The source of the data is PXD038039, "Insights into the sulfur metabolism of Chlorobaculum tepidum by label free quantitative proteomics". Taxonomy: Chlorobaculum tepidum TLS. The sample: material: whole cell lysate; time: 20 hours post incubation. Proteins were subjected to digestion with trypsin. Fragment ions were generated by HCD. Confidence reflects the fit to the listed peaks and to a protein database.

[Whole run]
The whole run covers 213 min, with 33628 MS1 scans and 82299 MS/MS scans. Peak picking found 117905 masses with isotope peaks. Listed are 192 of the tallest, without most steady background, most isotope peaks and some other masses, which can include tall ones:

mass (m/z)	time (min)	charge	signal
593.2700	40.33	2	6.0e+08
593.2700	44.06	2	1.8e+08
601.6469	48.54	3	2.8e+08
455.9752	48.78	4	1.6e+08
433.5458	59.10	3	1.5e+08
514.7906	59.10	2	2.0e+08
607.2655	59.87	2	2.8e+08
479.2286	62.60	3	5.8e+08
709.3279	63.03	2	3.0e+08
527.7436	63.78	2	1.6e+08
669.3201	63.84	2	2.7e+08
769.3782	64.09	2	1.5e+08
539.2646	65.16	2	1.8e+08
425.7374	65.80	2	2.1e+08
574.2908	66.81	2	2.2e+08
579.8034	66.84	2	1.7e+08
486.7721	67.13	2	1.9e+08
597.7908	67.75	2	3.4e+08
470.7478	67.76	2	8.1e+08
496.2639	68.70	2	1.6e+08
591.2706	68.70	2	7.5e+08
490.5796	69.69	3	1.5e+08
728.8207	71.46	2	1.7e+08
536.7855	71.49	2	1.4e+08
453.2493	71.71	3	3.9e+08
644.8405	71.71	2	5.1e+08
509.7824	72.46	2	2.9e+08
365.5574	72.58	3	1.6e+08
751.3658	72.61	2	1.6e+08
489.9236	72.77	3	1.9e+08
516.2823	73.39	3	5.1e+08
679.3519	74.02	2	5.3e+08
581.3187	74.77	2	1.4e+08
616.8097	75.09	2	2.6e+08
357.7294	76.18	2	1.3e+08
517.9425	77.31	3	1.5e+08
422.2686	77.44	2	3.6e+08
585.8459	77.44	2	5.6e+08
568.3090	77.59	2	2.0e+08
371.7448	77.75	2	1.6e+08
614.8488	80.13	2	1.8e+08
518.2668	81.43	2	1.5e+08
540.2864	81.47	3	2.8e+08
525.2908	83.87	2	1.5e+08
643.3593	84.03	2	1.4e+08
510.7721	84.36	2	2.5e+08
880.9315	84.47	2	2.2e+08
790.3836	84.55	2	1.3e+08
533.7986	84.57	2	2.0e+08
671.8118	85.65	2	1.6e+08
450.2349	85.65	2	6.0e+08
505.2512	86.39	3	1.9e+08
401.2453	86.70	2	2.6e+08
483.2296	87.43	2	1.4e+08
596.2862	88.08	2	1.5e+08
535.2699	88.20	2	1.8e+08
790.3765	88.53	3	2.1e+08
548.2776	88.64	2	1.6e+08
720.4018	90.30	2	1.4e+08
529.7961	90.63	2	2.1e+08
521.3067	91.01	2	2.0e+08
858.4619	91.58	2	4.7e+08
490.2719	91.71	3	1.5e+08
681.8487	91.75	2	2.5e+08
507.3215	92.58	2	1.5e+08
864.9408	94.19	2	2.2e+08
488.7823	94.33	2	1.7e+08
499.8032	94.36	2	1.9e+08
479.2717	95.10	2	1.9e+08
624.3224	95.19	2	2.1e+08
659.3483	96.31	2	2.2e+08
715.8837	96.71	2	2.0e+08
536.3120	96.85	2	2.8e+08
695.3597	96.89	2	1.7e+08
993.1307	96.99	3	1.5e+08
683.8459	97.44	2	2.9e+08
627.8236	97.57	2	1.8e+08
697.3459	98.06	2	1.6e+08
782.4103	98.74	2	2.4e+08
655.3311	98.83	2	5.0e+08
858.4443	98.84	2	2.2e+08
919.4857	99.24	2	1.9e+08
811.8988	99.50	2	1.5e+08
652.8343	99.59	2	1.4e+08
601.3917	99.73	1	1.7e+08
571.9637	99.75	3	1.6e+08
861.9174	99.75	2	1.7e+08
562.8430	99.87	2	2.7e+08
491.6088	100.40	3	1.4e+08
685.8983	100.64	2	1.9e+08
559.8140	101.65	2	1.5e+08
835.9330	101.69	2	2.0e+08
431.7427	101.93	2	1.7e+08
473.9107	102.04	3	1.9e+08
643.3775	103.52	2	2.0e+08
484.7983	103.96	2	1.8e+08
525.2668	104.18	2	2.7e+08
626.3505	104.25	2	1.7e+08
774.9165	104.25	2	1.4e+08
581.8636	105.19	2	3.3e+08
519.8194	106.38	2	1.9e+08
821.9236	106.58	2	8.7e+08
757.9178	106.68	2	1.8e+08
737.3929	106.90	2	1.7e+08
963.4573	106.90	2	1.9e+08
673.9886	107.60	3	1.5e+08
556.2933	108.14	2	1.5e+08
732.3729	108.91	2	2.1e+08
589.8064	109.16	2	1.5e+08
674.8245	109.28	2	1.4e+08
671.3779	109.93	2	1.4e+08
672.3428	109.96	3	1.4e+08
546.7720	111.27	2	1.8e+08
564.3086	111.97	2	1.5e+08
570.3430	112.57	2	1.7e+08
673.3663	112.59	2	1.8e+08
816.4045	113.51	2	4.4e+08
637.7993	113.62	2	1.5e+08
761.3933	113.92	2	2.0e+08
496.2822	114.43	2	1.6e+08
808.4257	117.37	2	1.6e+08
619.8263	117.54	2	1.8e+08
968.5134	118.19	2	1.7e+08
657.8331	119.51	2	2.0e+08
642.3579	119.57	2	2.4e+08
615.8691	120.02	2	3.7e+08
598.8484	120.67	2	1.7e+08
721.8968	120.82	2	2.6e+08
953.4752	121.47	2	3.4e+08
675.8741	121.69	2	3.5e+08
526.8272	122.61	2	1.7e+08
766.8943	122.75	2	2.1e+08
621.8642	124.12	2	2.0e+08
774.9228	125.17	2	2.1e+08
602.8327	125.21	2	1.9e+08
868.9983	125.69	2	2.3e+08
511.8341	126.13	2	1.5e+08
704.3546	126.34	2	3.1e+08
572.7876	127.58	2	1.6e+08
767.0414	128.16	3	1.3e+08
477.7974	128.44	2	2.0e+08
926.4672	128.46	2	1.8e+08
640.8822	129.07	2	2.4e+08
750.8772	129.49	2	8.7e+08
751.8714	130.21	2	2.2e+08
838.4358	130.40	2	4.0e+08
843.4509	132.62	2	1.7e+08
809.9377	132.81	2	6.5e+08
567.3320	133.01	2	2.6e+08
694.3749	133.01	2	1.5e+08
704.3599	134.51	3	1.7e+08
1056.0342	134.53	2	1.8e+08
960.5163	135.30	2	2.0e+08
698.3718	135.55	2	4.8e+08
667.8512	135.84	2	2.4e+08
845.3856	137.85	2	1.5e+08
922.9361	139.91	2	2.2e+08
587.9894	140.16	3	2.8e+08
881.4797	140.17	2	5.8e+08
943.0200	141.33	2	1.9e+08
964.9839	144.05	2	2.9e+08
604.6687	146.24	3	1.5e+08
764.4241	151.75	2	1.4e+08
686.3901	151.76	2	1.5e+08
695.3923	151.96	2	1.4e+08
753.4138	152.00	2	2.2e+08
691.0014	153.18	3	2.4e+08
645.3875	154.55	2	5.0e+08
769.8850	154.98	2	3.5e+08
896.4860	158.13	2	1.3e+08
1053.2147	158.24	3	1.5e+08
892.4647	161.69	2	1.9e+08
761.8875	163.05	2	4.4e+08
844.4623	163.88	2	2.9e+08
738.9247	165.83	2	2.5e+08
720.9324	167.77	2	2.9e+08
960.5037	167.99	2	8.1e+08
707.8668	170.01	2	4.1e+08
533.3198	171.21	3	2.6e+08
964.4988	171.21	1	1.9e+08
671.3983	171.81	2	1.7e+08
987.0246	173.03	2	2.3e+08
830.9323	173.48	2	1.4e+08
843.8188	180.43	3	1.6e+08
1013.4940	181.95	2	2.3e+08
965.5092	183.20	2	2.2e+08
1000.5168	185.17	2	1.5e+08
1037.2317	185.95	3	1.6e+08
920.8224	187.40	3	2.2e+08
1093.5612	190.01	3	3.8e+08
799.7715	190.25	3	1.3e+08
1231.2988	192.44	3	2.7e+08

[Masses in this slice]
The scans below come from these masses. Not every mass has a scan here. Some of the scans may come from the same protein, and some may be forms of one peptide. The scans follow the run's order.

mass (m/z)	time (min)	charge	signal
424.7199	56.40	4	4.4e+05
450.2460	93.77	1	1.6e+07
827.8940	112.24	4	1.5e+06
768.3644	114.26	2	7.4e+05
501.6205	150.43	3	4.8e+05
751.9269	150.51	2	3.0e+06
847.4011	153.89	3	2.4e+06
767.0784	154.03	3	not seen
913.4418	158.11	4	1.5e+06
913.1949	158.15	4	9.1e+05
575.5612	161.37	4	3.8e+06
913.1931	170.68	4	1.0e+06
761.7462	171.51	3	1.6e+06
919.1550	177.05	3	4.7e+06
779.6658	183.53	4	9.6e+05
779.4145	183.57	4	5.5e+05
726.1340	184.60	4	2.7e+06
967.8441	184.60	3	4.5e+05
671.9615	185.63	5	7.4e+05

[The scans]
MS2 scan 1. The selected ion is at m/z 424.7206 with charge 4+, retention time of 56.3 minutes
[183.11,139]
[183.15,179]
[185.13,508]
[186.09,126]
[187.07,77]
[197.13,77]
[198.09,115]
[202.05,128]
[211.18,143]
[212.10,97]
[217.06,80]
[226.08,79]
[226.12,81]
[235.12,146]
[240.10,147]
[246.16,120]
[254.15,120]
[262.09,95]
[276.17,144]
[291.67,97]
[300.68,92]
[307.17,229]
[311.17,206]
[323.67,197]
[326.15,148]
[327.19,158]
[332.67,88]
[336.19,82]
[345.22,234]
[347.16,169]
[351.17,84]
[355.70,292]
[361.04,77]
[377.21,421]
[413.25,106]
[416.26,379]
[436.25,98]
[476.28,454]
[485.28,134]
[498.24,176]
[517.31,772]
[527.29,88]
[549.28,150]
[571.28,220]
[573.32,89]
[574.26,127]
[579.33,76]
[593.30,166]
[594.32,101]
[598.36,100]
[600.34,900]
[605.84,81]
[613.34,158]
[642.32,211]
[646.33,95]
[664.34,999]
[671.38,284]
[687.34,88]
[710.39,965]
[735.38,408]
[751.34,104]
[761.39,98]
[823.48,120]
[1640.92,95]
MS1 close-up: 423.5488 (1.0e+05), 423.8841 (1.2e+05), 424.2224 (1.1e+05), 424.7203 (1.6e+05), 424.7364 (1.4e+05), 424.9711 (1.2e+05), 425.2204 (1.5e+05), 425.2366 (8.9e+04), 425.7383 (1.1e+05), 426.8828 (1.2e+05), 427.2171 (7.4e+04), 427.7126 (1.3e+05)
Sequence: M(+15.99)NQPSGNKLPHVTTR, confident
Source protein: 3-methyl-2-oxobutanoate hydroxymethyltransferase (panB, Q8KCS2)
Fragment annotation: [(276.17, "y_2"), (377.21, "y_3"), (476.28, "y_4"), (613.34, "y_5"), (307.17, "y_5^2"), (710.39, "y_6"), (355.70, "y_6^2"), (823.48, "y_7"), (436.25, "y_12^3"), (262.09, "b_2"), (198.09, "b_2-CH4SO"), (326.15, "b_3-CH4SO"), (413.25, "internal-GNKL")]
Likely co-fragmented peptide: LAM(+15.99)TAAVR, 2+, precursor 424.73. Ions: b_2 185.13, y_3 345.22, y_4 416.26, y_5 517.31, y_7 735.38

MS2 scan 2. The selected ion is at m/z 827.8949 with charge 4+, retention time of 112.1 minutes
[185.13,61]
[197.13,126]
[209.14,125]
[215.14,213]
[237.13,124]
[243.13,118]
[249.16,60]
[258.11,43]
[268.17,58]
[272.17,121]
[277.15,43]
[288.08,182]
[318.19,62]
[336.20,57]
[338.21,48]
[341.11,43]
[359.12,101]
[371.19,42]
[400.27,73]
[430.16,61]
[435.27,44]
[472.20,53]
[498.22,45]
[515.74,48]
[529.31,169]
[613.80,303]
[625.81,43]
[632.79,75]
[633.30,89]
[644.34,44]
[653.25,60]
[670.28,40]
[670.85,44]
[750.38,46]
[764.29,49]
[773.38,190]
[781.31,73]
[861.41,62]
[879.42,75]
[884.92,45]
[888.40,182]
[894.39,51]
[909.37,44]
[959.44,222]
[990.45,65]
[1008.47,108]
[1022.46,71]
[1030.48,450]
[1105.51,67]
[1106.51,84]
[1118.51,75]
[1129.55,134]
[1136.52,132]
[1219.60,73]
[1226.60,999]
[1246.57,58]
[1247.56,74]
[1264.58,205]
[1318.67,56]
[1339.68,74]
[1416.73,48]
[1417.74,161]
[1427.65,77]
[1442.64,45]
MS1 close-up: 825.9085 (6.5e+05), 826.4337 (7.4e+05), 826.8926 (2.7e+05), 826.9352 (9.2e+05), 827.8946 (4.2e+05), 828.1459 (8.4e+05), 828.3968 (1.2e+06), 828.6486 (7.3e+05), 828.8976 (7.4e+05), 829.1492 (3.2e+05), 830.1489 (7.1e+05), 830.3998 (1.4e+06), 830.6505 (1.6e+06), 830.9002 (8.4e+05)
Sequence: EILQEHEEQQYLAADGDLPVAADEDEKPR, confident
Source protein: Segregation and condensation protein B (scpB, Q8KF54)
Fragment annotation: [(272.17, "y_2"), (400.27, "y_3"), (529.31, "y_4"), (644.34, "y_5"), (773.38, "y_6"), (888.40, "y_7"), (959.44, "y_8"), (1030.48, "y_9"), (515.74, "y_9^2"), (1129.55, "y_10"), (1226.60, "y_11"), (613.80, "y_11^2"), (1339.68, "y_12"), (884.92, "y_17^2"), (243.13, "b_2"), (750.38, "b_6"), (879.42, "b_7"), (1008.47, "b_8"), (1136.52, "b_9"), (1264.58, "b_10"), (632.79, "b_10^2"), (1427.65, "b_11"), (338.21, "b_3-H2O"), (861.41, "b_7-H2O"), (990.45, "b_8-H2O"), (1118.51, "b_9-H2O"), (1246.57, "b_10-H2O"), (1247.56, "b_10-NH3"), (215.14, "a_2"), (185.13, "internal-LA"), (197.13, "internal-PV"), (249.16, "internal-YL-CO"), (258.11, "internal-QE"), (268.17, "internal-PVA"), (277.15, "internal-YL"), (288.08, "internal-DGD"), (359.12, "internal-ADGD"), (371.19, "internal-LQE"), (633.30, "b_10^2 isotope")]

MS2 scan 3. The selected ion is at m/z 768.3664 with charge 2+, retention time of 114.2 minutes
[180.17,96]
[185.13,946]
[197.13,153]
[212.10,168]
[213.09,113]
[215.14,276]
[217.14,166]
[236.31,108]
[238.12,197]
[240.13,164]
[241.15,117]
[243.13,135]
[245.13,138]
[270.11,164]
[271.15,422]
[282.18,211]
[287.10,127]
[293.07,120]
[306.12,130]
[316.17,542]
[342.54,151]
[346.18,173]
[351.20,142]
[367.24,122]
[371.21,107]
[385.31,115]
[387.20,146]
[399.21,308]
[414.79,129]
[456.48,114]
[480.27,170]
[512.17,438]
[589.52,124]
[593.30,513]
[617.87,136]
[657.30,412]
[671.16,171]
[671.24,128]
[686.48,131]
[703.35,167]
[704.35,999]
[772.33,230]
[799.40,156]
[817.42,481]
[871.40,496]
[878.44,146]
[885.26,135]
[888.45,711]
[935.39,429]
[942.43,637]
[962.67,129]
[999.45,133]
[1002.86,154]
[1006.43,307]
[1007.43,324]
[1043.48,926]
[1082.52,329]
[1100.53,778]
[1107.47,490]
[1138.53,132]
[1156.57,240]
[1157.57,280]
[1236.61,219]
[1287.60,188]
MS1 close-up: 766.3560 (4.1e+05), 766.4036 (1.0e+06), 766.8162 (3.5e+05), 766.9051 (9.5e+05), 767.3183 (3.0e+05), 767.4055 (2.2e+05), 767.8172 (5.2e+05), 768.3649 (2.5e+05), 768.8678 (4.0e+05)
Sequence: IAMLTAYDYTM(+15.99)AR, confident
Source protein: 3-methyl-2-oxobutanoate hydroxymethyltransferase (panB, Q8KCS2)
Fragment annotation: [(657.30, "y_5"), (772.33, "y_6"), (935.39, "y_7"), (1006.43, "y_8"), (1107.47, "y_9"), (185.13, "b_2"), (316.17, "b_3"), (593.30, "y_5-CH4SO"), (871.40, "y_7-CH4SO"), (942.43, "y_8-CH4SO"), (1043.48, "y_9-CH4SO"), (1156.57, "y_10-CH4SO"), (1287.60, "y_11-CH4SO"), (1007.43, "y_8 isotope"), (1157.57, "y_10-CH4SO isotope")]

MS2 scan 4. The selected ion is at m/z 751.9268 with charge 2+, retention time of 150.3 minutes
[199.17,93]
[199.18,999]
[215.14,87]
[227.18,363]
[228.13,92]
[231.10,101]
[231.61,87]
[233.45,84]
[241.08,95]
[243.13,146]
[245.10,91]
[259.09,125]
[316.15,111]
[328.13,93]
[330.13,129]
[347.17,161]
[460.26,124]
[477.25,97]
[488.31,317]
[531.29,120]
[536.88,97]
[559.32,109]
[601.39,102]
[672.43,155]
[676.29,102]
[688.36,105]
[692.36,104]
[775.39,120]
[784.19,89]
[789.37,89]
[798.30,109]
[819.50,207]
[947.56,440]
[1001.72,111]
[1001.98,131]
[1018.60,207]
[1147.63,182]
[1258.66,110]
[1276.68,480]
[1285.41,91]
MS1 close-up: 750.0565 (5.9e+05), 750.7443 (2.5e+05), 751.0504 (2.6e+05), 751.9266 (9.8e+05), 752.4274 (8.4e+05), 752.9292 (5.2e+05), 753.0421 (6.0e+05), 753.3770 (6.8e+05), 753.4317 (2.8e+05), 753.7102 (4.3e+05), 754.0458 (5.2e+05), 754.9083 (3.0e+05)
Sequence: IIEEAGAFAIVLEK, confident
Source protein: 3-methyl-2-oxobutanoate hydroxymethyltransferase (panB, Q8KCS2)
Fragment annotation: [(488.31, "y_4"), (601.39, "y_5"), (672.43, "y_6"), (819.50, "y_7"), (947.56, "y_9"), (1018.60, "y_10"), (1147.63, "y_11"), (1276.68, "y_12"), (227.18, "b_2"), (1258.66, "y_12-H2O"), (199.18, "a_2"), (215.14, "internal-IE-CO"), (231.10, "internal-EE-CO"), (241.08, "internal-EE-H2O"), (243.13, "internal-IE"), (259.09, "internal-EE"), (330.13, "internal-EEA"), (347.17, "internal-AGAF")]

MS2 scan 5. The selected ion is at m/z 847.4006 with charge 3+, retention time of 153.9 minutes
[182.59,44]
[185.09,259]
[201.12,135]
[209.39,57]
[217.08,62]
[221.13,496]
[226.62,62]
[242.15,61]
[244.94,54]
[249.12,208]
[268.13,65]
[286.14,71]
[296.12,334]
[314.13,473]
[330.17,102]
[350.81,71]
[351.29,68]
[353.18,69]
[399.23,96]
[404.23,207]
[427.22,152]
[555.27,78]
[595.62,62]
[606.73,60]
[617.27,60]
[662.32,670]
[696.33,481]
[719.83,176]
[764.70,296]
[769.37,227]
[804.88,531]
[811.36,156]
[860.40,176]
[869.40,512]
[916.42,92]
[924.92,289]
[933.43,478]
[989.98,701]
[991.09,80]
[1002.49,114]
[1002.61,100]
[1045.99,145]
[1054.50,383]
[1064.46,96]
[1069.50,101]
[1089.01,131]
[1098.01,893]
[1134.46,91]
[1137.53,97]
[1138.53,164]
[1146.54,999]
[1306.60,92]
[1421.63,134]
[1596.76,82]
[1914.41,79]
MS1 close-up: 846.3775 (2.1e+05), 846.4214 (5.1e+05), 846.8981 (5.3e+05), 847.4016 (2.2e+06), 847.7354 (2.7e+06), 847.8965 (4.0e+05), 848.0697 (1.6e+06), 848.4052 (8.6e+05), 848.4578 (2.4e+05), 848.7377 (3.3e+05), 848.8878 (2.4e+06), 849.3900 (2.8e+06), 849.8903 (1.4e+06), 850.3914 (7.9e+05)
Sequence: FTPSELQEAVDELNRDYEATGR, confident
Source protein: Segregation and condensation protein B (scpB, Q8KF54)
Fragment annotation: [(404.23, "y_4"), (696.33, "y_6"), (811.36, "y_7"), (662.32, "y_11^2"), (719.83, "y_12^2"), (769.37, "y_13^2"), (804.88, "y_14^2"), (869.40, "y_15^2"), (933.43, "y_16^2"), (989.98, "y_17^2"), (1054.50, "y_18^2"), (1098.01, "y_19^2"), (1146.54, "y_20^2"), (764.70, "y_20^3"), (249.12, "b_2"), (1306.60, "y_11-NH3"), (1421.63, "y_12-NH3"), (860.40, "y_15-H2O^2"), (924.92, "y_16-NH3^2"), (1089.01, "y_19-H2O^2"), (1137.53, "y_20-H2O^2"), (221.13, "a_2"), (185.09, "internal-PS"), (217.08, "internal-SE"), (242.15, "internal-LQ"), (268.13, "internal-TPS-H2O"), (286.14, "internal-TPS"), (296.12, "internal-PSE-H2O"), (314.13, "internal-PSE"), (330.17, "internal-SEL"), (427.22, "internal-PSEL"), (555.27, "internal-PSELQ")]

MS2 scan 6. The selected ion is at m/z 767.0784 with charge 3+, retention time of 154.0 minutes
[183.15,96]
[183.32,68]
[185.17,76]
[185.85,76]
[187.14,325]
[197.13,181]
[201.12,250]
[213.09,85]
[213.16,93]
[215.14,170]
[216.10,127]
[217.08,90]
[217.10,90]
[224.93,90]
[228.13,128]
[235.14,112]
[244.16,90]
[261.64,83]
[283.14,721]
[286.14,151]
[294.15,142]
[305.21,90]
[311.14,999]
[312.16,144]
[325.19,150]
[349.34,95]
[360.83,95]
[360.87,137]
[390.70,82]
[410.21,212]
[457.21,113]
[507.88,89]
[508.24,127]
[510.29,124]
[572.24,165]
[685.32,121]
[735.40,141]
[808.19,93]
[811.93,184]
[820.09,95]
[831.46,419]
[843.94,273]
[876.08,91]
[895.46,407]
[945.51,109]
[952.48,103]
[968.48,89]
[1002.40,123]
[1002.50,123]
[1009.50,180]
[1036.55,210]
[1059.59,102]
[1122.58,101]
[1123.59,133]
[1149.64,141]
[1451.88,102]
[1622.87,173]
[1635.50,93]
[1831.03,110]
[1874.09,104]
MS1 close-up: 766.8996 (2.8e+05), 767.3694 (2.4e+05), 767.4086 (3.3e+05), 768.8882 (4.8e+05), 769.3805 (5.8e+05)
Sequence: ITDIGIPVM(+15.99)GHLGLMPQSIYK, probable
Source protein: 3-methyl-2-oxobutanoate hydroxymethyltransferase (panB, Q8KCS2)
Fragment annotation: [(510.29, "y_4"), (735.40, "y_6"), (1036.55, "y_9"), (1149.64, "y_10"), (843.94, "y_15^2"), (215.14, "b_2"), (1622.87, "y_15-CH4SO"), (811.93, "y_15-CH4SO^2"), (197.13, "b_2-H2O"), (312.16, "b_3-H2O"), (187.14, "a_2"), (286.14, "internal-DIG")]

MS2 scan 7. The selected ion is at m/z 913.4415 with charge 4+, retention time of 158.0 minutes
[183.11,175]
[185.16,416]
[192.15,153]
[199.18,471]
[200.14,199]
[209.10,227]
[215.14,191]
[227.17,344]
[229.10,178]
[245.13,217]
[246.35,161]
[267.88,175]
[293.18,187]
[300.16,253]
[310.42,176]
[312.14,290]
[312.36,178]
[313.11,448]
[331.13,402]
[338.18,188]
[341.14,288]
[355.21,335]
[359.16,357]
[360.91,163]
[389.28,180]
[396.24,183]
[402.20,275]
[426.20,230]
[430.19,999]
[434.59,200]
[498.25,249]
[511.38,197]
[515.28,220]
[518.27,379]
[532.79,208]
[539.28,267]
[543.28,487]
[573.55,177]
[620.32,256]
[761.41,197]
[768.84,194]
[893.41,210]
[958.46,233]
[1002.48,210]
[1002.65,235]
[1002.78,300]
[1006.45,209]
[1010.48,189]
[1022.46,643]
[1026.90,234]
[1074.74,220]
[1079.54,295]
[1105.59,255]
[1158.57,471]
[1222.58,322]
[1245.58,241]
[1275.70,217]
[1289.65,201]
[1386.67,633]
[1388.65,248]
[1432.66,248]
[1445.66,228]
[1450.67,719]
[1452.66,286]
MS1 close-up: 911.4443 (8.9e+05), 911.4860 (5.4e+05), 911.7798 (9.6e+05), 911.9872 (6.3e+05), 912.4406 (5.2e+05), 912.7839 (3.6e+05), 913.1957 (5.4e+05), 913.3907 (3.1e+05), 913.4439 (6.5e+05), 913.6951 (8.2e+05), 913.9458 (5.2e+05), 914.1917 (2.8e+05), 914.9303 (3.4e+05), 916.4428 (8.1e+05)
Sequence: SGVDAILVGDSASNVFAGHSTTLPMTVDEM(+15.99)IYHAK with an M+1 precursor, unlikely or SGVDAILVGDSASN(+0.98)VFAGHSTTLPMTVDEM(+15.99)IYHAK, unlikely
The 1 Da shift has two readings: isotope or deamidation.
Source protein: 3-methyl-2-oxobutanoate hydroxymethyltransferase (panB, Q8KCS2), if the peptide is right
Fragment annotation (first sequence): [(355.21, "y_3"), (518.27, "y_4"), (1022.46, "y_8"), (1222.58, "y_10"), (1450.67, "y_12"), (359.16, "b_4"), (430.19, "b_5"), (543.28, "b_6"), (200.14, "y_2-H2O"), (338.18, "y_3-NH3"), (958.46, "y_8-CH4SO"), (1158.57, "y_10-CH4SO"), (1386.67, "y_12-CH4SO"), (1432.66, "y_12-H2O"), (341.14, "b_4-H2O"), (402.20, "a_5"), (515.28, "a_6"), (300.16, "internal-DAI"), (331.13, "internal-GDSA")]

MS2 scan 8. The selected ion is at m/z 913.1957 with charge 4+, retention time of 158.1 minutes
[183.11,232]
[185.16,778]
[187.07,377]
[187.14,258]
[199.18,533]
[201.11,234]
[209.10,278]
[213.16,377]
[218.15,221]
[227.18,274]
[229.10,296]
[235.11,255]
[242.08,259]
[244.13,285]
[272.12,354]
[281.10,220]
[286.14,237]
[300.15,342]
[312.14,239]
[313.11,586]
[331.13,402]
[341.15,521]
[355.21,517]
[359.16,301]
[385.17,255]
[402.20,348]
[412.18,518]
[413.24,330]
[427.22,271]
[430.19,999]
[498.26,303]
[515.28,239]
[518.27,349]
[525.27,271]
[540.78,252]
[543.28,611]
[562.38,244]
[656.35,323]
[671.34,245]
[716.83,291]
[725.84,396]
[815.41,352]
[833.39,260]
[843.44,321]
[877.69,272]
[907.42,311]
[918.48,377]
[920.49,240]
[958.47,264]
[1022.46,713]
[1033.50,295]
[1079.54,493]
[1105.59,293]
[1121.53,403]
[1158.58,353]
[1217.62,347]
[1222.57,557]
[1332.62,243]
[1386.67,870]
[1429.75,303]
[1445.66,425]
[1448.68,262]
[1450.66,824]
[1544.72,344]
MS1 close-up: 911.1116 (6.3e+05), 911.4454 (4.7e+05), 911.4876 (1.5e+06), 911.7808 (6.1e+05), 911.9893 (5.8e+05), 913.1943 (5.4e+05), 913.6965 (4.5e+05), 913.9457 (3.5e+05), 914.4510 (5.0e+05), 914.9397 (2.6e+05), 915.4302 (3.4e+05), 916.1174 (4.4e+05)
Sequence: SGVDAILVGDSASNVFAGHSTTLPMTVDEM(+15.99)IYHAK, probable
Source protein: 3-methyl-2-oxobutanoate hydroxymethyltransferase (panB, Q8KCS2)
Fragment annotation: [(218.15, "y_2"), (355.21, "y_3"), (518.27, "y_4"), (907.42, "y_7"), (1022.46, "y_8"), (1121.53, "y_9"), (1222.57, "y_10"), (1450.66, "y_12"), (725.84, "y_12^2"), (244.13, "b_3"), (359.16, "b_4"), (430.19, "b_5"), (543.28, "b_6"), (656.35, "b_7"), (843.44, "y_7-CH4SO"), (958.47, "y_8-CH4SO"), (1158.58, "y_10-CH4SO"), (1386.67, "y_12-CH4SO"), (716.83, "y_12-H2O^2"), (341.15, "b_4-H2O"), (412.18, "b_5-H2O"), (525.27, "b_6-H2O"), (402.20, "a_5"), (515.28, "a_6"), (272.12, "internal-GVD"), (286.14, "internal-VDA"), (300.15, "internal-DAI"), (331.13, "internal-GDSA"), (413.24, "internal-DAIL")]

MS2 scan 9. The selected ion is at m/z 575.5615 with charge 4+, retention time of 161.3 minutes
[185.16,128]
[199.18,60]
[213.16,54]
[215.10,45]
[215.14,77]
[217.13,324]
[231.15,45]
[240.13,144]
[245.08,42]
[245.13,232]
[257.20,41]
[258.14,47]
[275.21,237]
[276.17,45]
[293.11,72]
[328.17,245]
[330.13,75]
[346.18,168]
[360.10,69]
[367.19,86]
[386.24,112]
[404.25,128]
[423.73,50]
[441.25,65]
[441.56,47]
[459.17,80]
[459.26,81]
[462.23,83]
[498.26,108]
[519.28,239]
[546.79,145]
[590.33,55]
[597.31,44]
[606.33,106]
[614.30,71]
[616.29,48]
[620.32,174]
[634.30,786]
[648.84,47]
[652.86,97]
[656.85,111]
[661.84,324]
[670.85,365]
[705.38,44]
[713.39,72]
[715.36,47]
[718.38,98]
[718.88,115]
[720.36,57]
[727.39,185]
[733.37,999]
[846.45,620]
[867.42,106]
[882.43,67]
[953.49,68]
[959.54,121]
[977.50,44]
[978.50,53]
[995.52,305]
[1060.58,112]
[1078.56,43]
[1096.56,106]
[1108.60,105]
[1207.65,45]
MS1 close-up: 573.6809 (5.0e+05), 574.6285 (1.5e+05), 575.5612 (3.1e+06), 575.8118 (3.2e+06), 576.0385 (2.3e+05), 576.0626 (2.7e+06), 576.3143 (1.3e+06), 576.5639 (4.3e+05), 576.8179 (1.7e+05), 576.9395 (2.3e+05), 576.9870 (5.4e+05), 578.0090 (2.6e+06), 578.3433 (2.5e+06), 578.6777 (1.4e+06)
Sequence: ITDIGIPVMGHLGLM(+15.99)PQSIYK, possible
Source protein: 3-methyl-2-oxobutanoate hydroxymethyltransferase (panB, Q8KCS2), if the peptide is right
Fragment annotation: [(882.43, "y_7"), (995.52, "y_8"), (498.26, "y_8^2"), (215.14, "b_2"), (652.86, "b_13^2"), (718.38, "y_6-NH3"), (977.50, "y_8-H2O"), (978.50, "y_8-NH3")]

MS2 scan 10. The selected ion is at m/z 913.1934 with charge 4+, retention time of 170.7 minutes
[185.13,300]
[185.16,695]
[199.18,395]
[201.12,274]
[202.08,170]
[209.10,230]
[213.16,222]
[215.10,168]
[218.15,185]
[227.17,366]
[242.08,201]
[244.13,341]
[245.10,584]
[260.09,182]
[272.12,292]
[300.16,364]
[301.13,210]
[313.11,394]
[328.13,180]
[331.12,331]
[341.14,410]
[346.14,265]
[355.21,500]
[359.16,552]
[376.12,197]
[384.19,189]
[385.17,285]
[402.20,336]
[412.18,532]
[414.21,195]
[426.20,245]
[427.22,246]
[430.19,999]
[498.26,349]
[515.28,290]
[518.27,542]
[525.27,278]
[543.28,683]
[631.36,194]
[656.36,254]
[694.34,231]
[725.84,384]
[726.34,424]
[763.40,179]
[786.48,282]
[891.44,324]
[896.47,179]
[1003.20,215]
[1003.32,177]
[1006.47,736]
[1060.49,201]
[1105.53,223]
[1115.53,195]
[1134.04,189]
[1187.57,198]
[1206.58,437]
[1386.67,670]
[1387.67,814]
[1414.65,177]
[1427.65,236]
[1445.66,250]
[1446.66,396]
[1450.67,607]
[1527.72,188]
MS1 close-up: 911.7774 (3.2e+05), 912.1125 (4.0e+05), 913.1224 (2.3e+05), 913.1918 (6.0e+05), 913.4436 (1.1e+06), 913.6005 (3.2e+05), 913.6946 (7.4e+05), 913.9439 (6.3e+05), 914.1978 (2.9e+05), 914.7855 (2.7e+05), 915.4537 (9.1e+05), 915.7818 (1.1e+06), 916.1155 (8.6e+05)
Same precursor as scan 8, but 13 min later. A modification may sit on another residue here, which would move the fragments between the two sites. The peaks in common include scan 8's b_5, b_6, b_7, y_2, y_3, y_4, y_12 and y_12^2.
Sequence: SGVDAILVGDSASNVFAGHSTTLPM(+15.99)TVDEMIYHAK, probable
Source protein: 3-methyl-2-oxobutanoate hydroxymethyltransferase (panB, Q8KCS2)
Fragment annotation: [(218.15, "y_2"), (355.21, "y_3"), (518.27, "y_4"), (631.36, "y_5"), (891.44, "y_7"), (1006.47, "y_8"), (1105.53, "y_9"), (1206.58, "y_10"), (1450.67, "y_12"), (725.84, "y_12^2"), (244.13, "b_3"), (359.16, "b_4"), (430.19, "b_5"), (543.28, "b_6"), (656.36, "b_7"), (201.12, "y_2-NH3"), (1386.67, "y_12-CH4SO"), (341.14, "b_4-H2O"), (412.18, "b_5-H2O"), (525.27, "b_6-H2O"), (402.20, "a_5"), (515.28, "a_6"), (242.08, "internal-GDS-H2O"), (260.09, "internal-GDS"), (272.12, "internal-GVD"), (300.16, "internal-DAI"), (328.13, "internal-PM(+15.99)T-H2O"), (331.12, "internal-GDSA"), (346.14, "internal-PM(+15.99)T"), (376.12, "internal-DEM"), (414.21, "internal-IYH"), (726.34, "y_12^2 isotope"), (1387.67, "y_12-CH4SO isotope")]

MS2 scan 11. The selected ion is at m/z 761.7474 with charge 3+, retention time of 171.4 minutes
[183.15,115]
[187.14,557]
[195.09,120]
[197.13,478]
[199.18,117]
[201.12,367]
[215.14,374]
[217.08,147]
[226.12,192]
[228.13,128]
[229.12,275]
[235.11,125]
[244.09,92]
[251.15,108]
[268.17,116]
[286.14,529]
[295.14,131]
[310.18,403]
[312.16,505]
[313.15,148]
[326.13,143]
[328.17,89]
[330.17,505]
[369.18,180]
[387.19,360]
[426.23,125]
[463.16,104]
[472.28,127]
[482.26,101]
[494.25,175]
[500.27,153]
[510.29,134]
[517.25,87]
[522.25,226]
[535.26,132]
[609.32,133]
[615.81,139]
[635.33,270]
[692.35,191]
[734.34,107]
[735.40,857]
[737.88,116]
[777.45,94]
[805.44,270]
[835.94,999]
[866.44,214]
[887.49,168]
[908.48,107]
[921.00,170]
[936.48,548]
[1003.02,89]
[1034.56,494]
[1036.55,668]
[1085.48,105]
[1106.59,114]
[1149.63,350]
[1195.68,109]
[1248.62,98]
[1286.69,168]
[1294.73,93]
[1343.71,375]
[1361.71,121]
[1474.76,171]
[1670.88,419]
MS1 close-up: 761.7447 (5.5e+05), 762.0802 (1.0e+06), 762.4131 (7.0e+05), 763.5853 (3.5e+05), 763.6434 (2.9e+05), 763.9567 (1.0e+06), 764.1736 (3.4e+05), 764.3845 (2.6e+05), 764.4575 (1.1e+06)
Relative to scan 6, this peptide measures about 15.99 Da lighter. The peaks in common include that scan's b_2, y_4, y_6, y_9 and y_10. Shifted by that mass, divided by the ion's charge: that scan's y_15^2 to 835.94.
Sequence: ITDIGIPVMGHLGLMPQSIYK, confident
Source protein: 3-methyl-2-oxobutanoate hydroxymethyltransferase (panB, Q8KCS2)
Fragment annotation: [(310.18, "y_2"), (510.29, "y_4"), (735.40, "y_6"), (866.44, "y_7"), (1036.55, "y_9"), (1149.63, "y_10"), (1286.69, "y_11"), (1343.71, "y_12"), (1474.76, "y_13"), (737.88, "y_13^2"), (1670.88, "y_15"), (835.94, "y_15^2"), (921.00, "y_17^2"), (215.14, "b_2"), (330.17, "b_3"), (500.27, "b_5"), (635.33, "y_11-NH3^2"), (197.13, "b_2-H2O"), (312.16, "b_3-H2O"), (482.26, "b_5-H2O"), (187.14, "a_2"), (472.28, "a_5"), (195.09, "internal-GH"), (201.12, "internal-SI"), (217.08, "internal-TD"), (226.12, "internal-PQ"), (229.12, "internal-DI"), (251.15, "internal-HL"), (268.17, "internal-GIP"), (286.14, "internal-DIG"), (295.14, "internal-PQS-H2O"), (313.15, "internal-PQS"), (326.13, "internal-MGH"), (328.17, "internal-PVM"), (387.19, "internal-TDIG"), (426.23, "internal-PQSI"), (522.25, "internal-PVMGH")]

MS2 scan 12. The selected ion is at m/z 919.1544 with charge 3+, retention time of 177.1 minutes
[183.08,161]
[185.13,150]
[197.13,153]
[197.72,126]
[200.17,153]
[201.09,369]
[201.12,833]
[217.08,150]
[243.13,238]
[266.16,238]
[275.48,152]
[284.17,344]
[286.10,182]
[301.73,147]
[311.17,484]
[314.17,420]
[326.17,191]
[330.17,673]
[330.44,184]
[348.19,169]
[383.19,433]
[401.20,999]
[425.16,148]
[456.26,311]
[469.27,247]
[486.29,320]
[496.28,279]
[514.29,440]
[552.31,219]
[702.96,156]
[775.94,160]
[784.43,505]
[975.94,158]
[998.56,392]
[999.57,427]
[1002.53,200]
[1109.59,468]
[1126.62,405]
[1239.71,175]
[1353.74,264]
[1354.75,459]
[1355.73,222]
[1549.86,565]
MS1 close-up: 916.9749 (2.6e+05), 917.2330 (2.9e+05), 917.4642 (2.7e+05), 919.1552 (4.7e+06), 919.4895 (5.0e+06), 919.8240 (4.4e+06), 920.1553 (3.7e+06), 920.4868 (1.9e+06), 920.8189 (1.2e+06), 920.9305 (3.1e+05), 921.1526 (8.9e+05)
Sequence: SLEALIFSSEEPVNLQTLSQITAHK, confident
Source protein: Segregation and condensation protein B (scpB, Q8KF54)
Fragment annotation: [(284.17, "y_2"), (456.26, "y_4"), (784.43, "y_7"), (998.56, "y_9"), (1126.62, "y_10"), (1239.71, "y_11"), (1353.74, "y_12"), (1549.86, "y_14"), (201.12, "b_2"), (330.17, "b_3"), (401.20, "b_4"), (514.29, "b_5"), (266.16, "y_2-H2O"), (552.31, "y_5-NH3"), (1109.59, "y_10-NH3"), (383.19, "b_4-H2O"), (496.28, "b_5-H2O"), (486.29, "a_5"), (183.08, "internal-EA-H2O"), (185.13, "internal-AL"), (197.13, "internal-PV"), (201.09, "internal-EA"), (217.08, "internal-SE"), (243.13, "internal-LE"), (311.17, "internal-PVN"), (314.17, "internal-LEA"), (326.17, "internal-EPV"), (348.19, "internal-IFS"), (999.57, "y_9 isotope")]

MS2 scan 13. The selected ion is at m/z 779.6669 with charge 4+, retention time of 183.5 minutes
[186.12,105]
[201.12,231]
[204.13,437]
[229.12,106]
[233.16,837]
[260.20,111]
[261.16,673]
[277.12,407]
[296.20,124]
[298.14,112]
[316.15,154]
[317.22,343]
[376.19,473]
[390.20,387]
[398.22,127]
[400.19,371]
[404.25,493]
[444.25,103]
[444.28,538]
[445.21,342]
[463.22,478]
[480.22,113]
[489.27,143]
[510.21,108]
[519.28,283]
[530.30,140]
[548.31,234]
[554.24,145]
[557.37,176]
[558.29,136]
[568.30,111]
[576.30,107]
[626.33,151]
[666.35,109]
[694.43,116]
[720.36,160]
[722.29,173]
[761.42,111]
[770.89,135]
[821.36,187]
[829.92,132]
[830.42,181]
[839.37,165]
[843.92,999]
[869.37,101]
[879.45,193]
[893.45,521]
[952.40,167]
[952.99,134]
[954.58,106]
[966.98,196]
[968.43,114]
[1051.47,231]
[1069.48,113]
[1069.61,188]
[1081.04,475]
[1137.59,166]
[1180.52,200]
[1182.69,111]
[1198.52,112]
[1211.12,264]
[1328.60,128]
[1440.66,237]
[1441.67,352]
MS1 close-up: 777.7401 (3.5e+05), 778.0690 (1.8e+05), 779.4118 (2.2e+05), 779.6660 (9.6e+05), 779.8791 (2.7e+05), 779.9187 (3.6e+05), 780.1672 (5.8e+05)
Sequence: GRADSPGRPLQYGTTEVFLDLFHLPSLK with an M+1 precursor, probable
Source protein: Segregation and condensation protein B (scpB, Q8KF54)
Fragment annotation: [(260.20, "y_2"), (444.28, "y_4"), (557.37, "y_5"), (694.43, "y_6"), (954.58, "y_8"), (1069.61, "y_9"), (1182.69, "y_10"), (400.19, "b_4"), (568.30, "b_11^2"), (843.92, "b_16^2"), (893.45, "b_17^2"), (966.98, "b_18^2"), (1081.04, "b_20^2"), (1137.59, "b_21^2"), (1211.12, "b_22^2"), (390.20, "b_8-H2O^2"), (720.36, "b_14-NH3^2"), (770.89, "b_15-NH3^2"), (376.19, "internal-EVF"), (398.22, "internal-LFH"), (489.27, "internal-EVFL")]

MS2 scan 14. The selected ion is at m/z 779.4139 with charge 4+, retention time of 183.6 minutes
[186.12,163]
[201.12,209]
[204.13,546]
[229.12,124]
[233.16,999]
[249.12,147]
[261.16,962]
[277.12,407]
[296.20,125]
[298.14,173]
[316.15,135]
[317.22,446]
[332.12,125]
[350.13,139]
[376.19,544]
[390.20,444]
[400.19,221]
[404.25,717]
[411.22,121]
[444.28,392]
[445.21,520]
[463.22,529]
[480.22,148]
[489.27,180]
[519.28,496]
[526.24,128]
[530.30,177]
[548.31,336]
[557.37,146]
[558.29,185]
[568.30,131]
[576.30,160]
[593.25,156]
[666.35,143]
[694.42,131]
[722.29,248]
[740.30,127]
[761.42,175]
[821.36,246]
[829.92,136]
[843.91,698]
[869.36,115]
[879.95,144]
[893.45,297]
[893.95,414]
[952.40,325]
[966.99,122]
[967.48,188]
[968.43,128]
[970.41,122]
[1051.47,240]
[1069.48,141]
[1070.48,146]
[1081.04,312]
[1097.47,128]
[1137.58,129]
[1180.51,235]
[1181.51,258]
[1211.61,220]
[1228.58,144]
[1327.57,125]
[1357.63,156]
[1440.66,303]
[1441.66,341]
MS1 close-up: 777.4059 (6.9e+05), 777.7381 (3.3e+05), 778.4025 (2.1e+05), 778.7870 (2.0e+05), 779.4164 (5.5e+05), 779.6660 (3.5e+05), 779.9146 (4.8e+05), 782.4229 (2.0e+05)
Sequence: GRADSPGRPLQYGTTEVFLDLFHLPSLK, probable
Source protein: Segregation and condensation protein B (scpB, Q8KF54)
Fragment annotation: [(444.28, "y_4"), (557.37, "y_5"), (694.42, "y_6"), (400.19, "b_4"), (568.30, "b_11^2"), (843.91, "b_16^2"), (893.45, "b_17^2"), (966.99, "b_18^2"), (1081.04, "b_20^2"), (1137.58, "b_21^2"), (390.20, "b_8-H2O^2"), (893.95, "b_17^2 isotope"), (967.48, "b_18^2 isotope")]

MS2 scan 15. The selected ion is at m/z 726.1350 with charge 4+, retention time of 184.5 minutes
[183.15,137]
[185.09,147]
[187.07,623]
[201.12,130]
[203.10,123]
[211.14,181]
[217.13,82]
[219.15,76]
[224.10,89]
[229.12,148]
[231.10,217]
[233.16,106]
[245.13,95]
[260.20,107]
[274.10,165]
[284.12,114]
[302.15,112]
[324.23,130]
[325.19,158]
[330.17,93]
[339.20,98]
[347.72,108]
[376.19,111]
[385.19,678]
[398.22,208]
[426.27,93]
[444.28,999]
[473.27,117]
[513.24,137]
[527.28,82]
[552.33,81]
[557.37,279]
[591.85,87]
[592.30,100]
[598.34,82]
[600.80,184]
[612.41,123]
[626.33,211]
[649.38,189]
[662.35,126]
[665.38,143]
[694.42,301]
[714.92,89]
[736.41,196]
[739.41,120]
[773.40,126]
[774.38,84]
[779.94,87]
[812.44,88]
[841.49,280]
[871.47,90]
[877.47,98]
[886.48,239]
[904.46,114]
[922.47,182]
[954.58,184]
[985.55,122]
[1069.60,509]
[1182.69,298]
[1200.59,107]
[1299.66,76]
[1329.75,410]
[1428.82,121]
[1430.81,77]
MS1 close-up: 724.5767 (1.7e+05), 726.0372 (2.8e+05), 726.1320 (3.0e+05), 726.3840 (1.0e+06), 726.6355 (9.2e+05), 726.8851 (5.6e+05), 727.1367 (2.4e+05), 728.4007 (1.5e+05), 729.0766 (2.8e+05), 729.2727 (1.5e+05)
Relative to scan 14, the neutral mass is about 213.12 Da lighter. The peaks in common include scan 14's y_4, y_5 and y_6.
Sequence: ADSPGRPLQYGTTEVFLDLFHLPSLK, confident
Source protein: Segregation and condensation protein B (scpB, Q8KF54)
Fragment annotation: [(260.20, "y_2"), (444.28, "y_4"), (557.37, "y_5"), (694.42, "y_6"), (347.72, "y_6^2"), (841.49, "y_7"), (954.58, "y_8"), (1069.60, "y_9"), (1182.69, "y_10"), (591.85, "y_10^2"), (1329.75, "y_11"), (665.38, "y_11^2"), (1428.82, "y_12"), (714.92, "y_12^2"), (187.07, "b_2"), (274.10, "b_3"), (922.47, "b_9"), (426.27, "y_4-H2O"), (339.20, "y_6-NH3^2"), (871.47, "y_15-H2O^2"), (904.46, "b_9-H2O"), (183.15, "internal-PL-CO"), (185.09, "internal-SP"), (201.12, "internal-SL"), (203.10, "internal-TT"), (211.14, "internal-PL"), (229.12, "internal-EV"), (231.10, "internal-TE"), (330.17, "internal-TEV"), (376.19, "internal-EVF"), (398.22, "internal-LFH"), (513.24, "internal-DLFH"), (649.38, "internal-PGRPLQ")]

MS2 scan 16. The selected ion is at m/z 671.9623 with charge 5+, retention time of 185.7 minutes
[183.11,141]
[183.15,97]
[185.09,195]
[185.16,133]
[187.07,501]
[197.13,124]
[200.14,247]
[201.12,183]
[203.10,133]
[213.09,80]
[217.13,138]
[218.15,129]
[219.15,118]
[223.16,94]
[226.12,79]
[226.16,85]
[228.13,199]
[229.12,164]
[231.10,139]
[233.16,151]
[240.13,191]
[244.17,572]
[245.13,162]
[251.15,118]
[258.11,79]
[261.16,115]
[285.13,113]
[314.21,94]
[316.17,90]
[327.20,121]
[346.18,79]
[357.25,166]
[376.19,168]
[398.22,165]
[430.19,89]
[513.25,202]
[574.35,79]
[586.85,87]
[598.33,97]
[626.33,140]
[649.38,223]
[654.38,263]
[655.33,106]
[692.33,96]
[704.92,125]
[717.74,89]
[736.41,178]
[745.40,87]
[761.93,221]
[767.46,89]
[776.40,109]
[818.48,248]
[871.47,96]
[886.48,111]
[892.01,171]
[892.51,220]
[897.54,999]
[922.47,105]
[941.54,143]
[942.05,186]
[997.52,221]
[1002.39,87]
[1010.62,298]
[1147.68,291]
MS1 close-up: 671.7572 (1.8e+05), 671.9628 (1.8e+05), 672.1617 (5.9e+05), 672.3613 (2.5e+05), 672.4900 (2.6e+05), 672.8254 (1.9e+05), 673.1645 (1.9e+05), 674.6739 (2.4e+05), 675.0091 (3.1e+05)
Sequence: ADSPGRPLQYGTTEVFLDLFHLPSLKDLPK with an M+1 precursor, probable
Source protein: Segregation and condensation protein B (scpB, Q8KF54)
Fragment annotation: [(244.17, "y_2"), (357.25, "y_3"), (897.54, "y_8"), (1010.62, "y_9"), (1147.68, "y_10"), (574.35, "y_10^2"), (761.93, "y_13^2"), (818.48, "y_14^2"), (892.01, "y_15^2"), (941.54, "y_16^2"), (187.07, "b_2"), (922.47, "b_9"), (226.16, "y_2-H2O"), (776.40, "b_8-H2O"), (376.19, "internal-EVF"), (398.22, "internal-LFH"), (513.25, "internal-DLFH"), (649.38, "internal-PGRPLQ"), (654.38, "internal-PSLKDL"), (892.51, "y_15^2 isotope"), (942.05, "y_16^2 isotope")]

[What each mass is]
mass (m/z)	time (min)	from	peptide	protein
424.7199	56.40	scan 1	M(+15.99)NQPSGNKLPHVTTR	panB
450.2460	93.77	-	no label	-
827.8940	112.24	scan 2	EILQEHEEQQYLAADGDLPVAADEDEKPR	scpB
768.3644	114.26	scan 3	IAMLTAYDYTM(+15.99)AR	panB
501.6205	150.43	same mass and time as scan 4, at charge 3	IIEEAGAFAIVLEK	panB
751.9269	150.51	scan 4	IIEEAGAFAIVLEK	panB
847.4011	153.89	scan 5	FTPSELQEAVDELNRDYEATGR	scpB
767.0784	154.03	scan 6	ITDIGIPVM(+15.99)GHLGLMPQSIYK	panB
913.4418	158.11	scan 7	SGVDAILVGDSASNVFAGHSTTLPMTVDEM(+15.99)IYHAK with an M+1 precursor (only a guess)	panB, if the peptide is right
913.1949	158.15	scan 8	SGVDAILVGDSASNVFAGHSTTLPMTVDEM(+15.99)IYHAK	panB
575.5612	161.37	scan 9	ITDIGIPVMGHLGLM(+15.99)PQSIYK (uncertain)	panB, if the peptide is right
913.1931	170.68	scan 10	SGVDAILVGDSASNVFAGHSTTLPM(+15.99)TVDEMIYHAK	panB
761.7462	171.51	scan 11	ITDIGIPVMGHLGLMPQSIYK	panB
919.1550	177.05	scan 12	SLEALIFSSEEPVNLQTLSQITAHK	scpB
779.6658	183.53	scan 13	GRADSPGRPLQYGTTEVFLDLFHLPSLK with an M+1 precursor	scpB
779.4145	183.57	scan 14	GRADSPGRPLQYGTTEVFLDLFHLPSLK	scpB
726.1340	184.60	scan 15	ADSPGRPLQYGTTEVFLDLFHLPSLK	scpB
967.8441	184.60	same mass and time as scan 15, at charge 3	ADSPGRPLQYGTTEVFLDLFHLPSLK	scpB
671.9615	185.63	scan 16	ADSPGRPLQYGTTEVFLDLFHLPSLKDLPK with an M+1 precursor	scpB

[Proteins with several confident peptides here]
- Scans 1, 3, 4, 6, 8, 10 and 11: 5 peptides of 3-methyl-2-oxobutanoate hydroxymethyltransferase (panB, Q8KCS2). These scans cover residues 1-15, 27-39, 44-78, 140-160 and 183-196 of its 277 residues. Scans 7 and 9 may belong here too.
- Scans 2, 5, 12, 13, 14, 15 and 16: 6 peptides of Segregation and condensation protein B (scpB, Q8KF54). These scans cover residues 11-57, 139-170 and 176-204 of its 209 residues.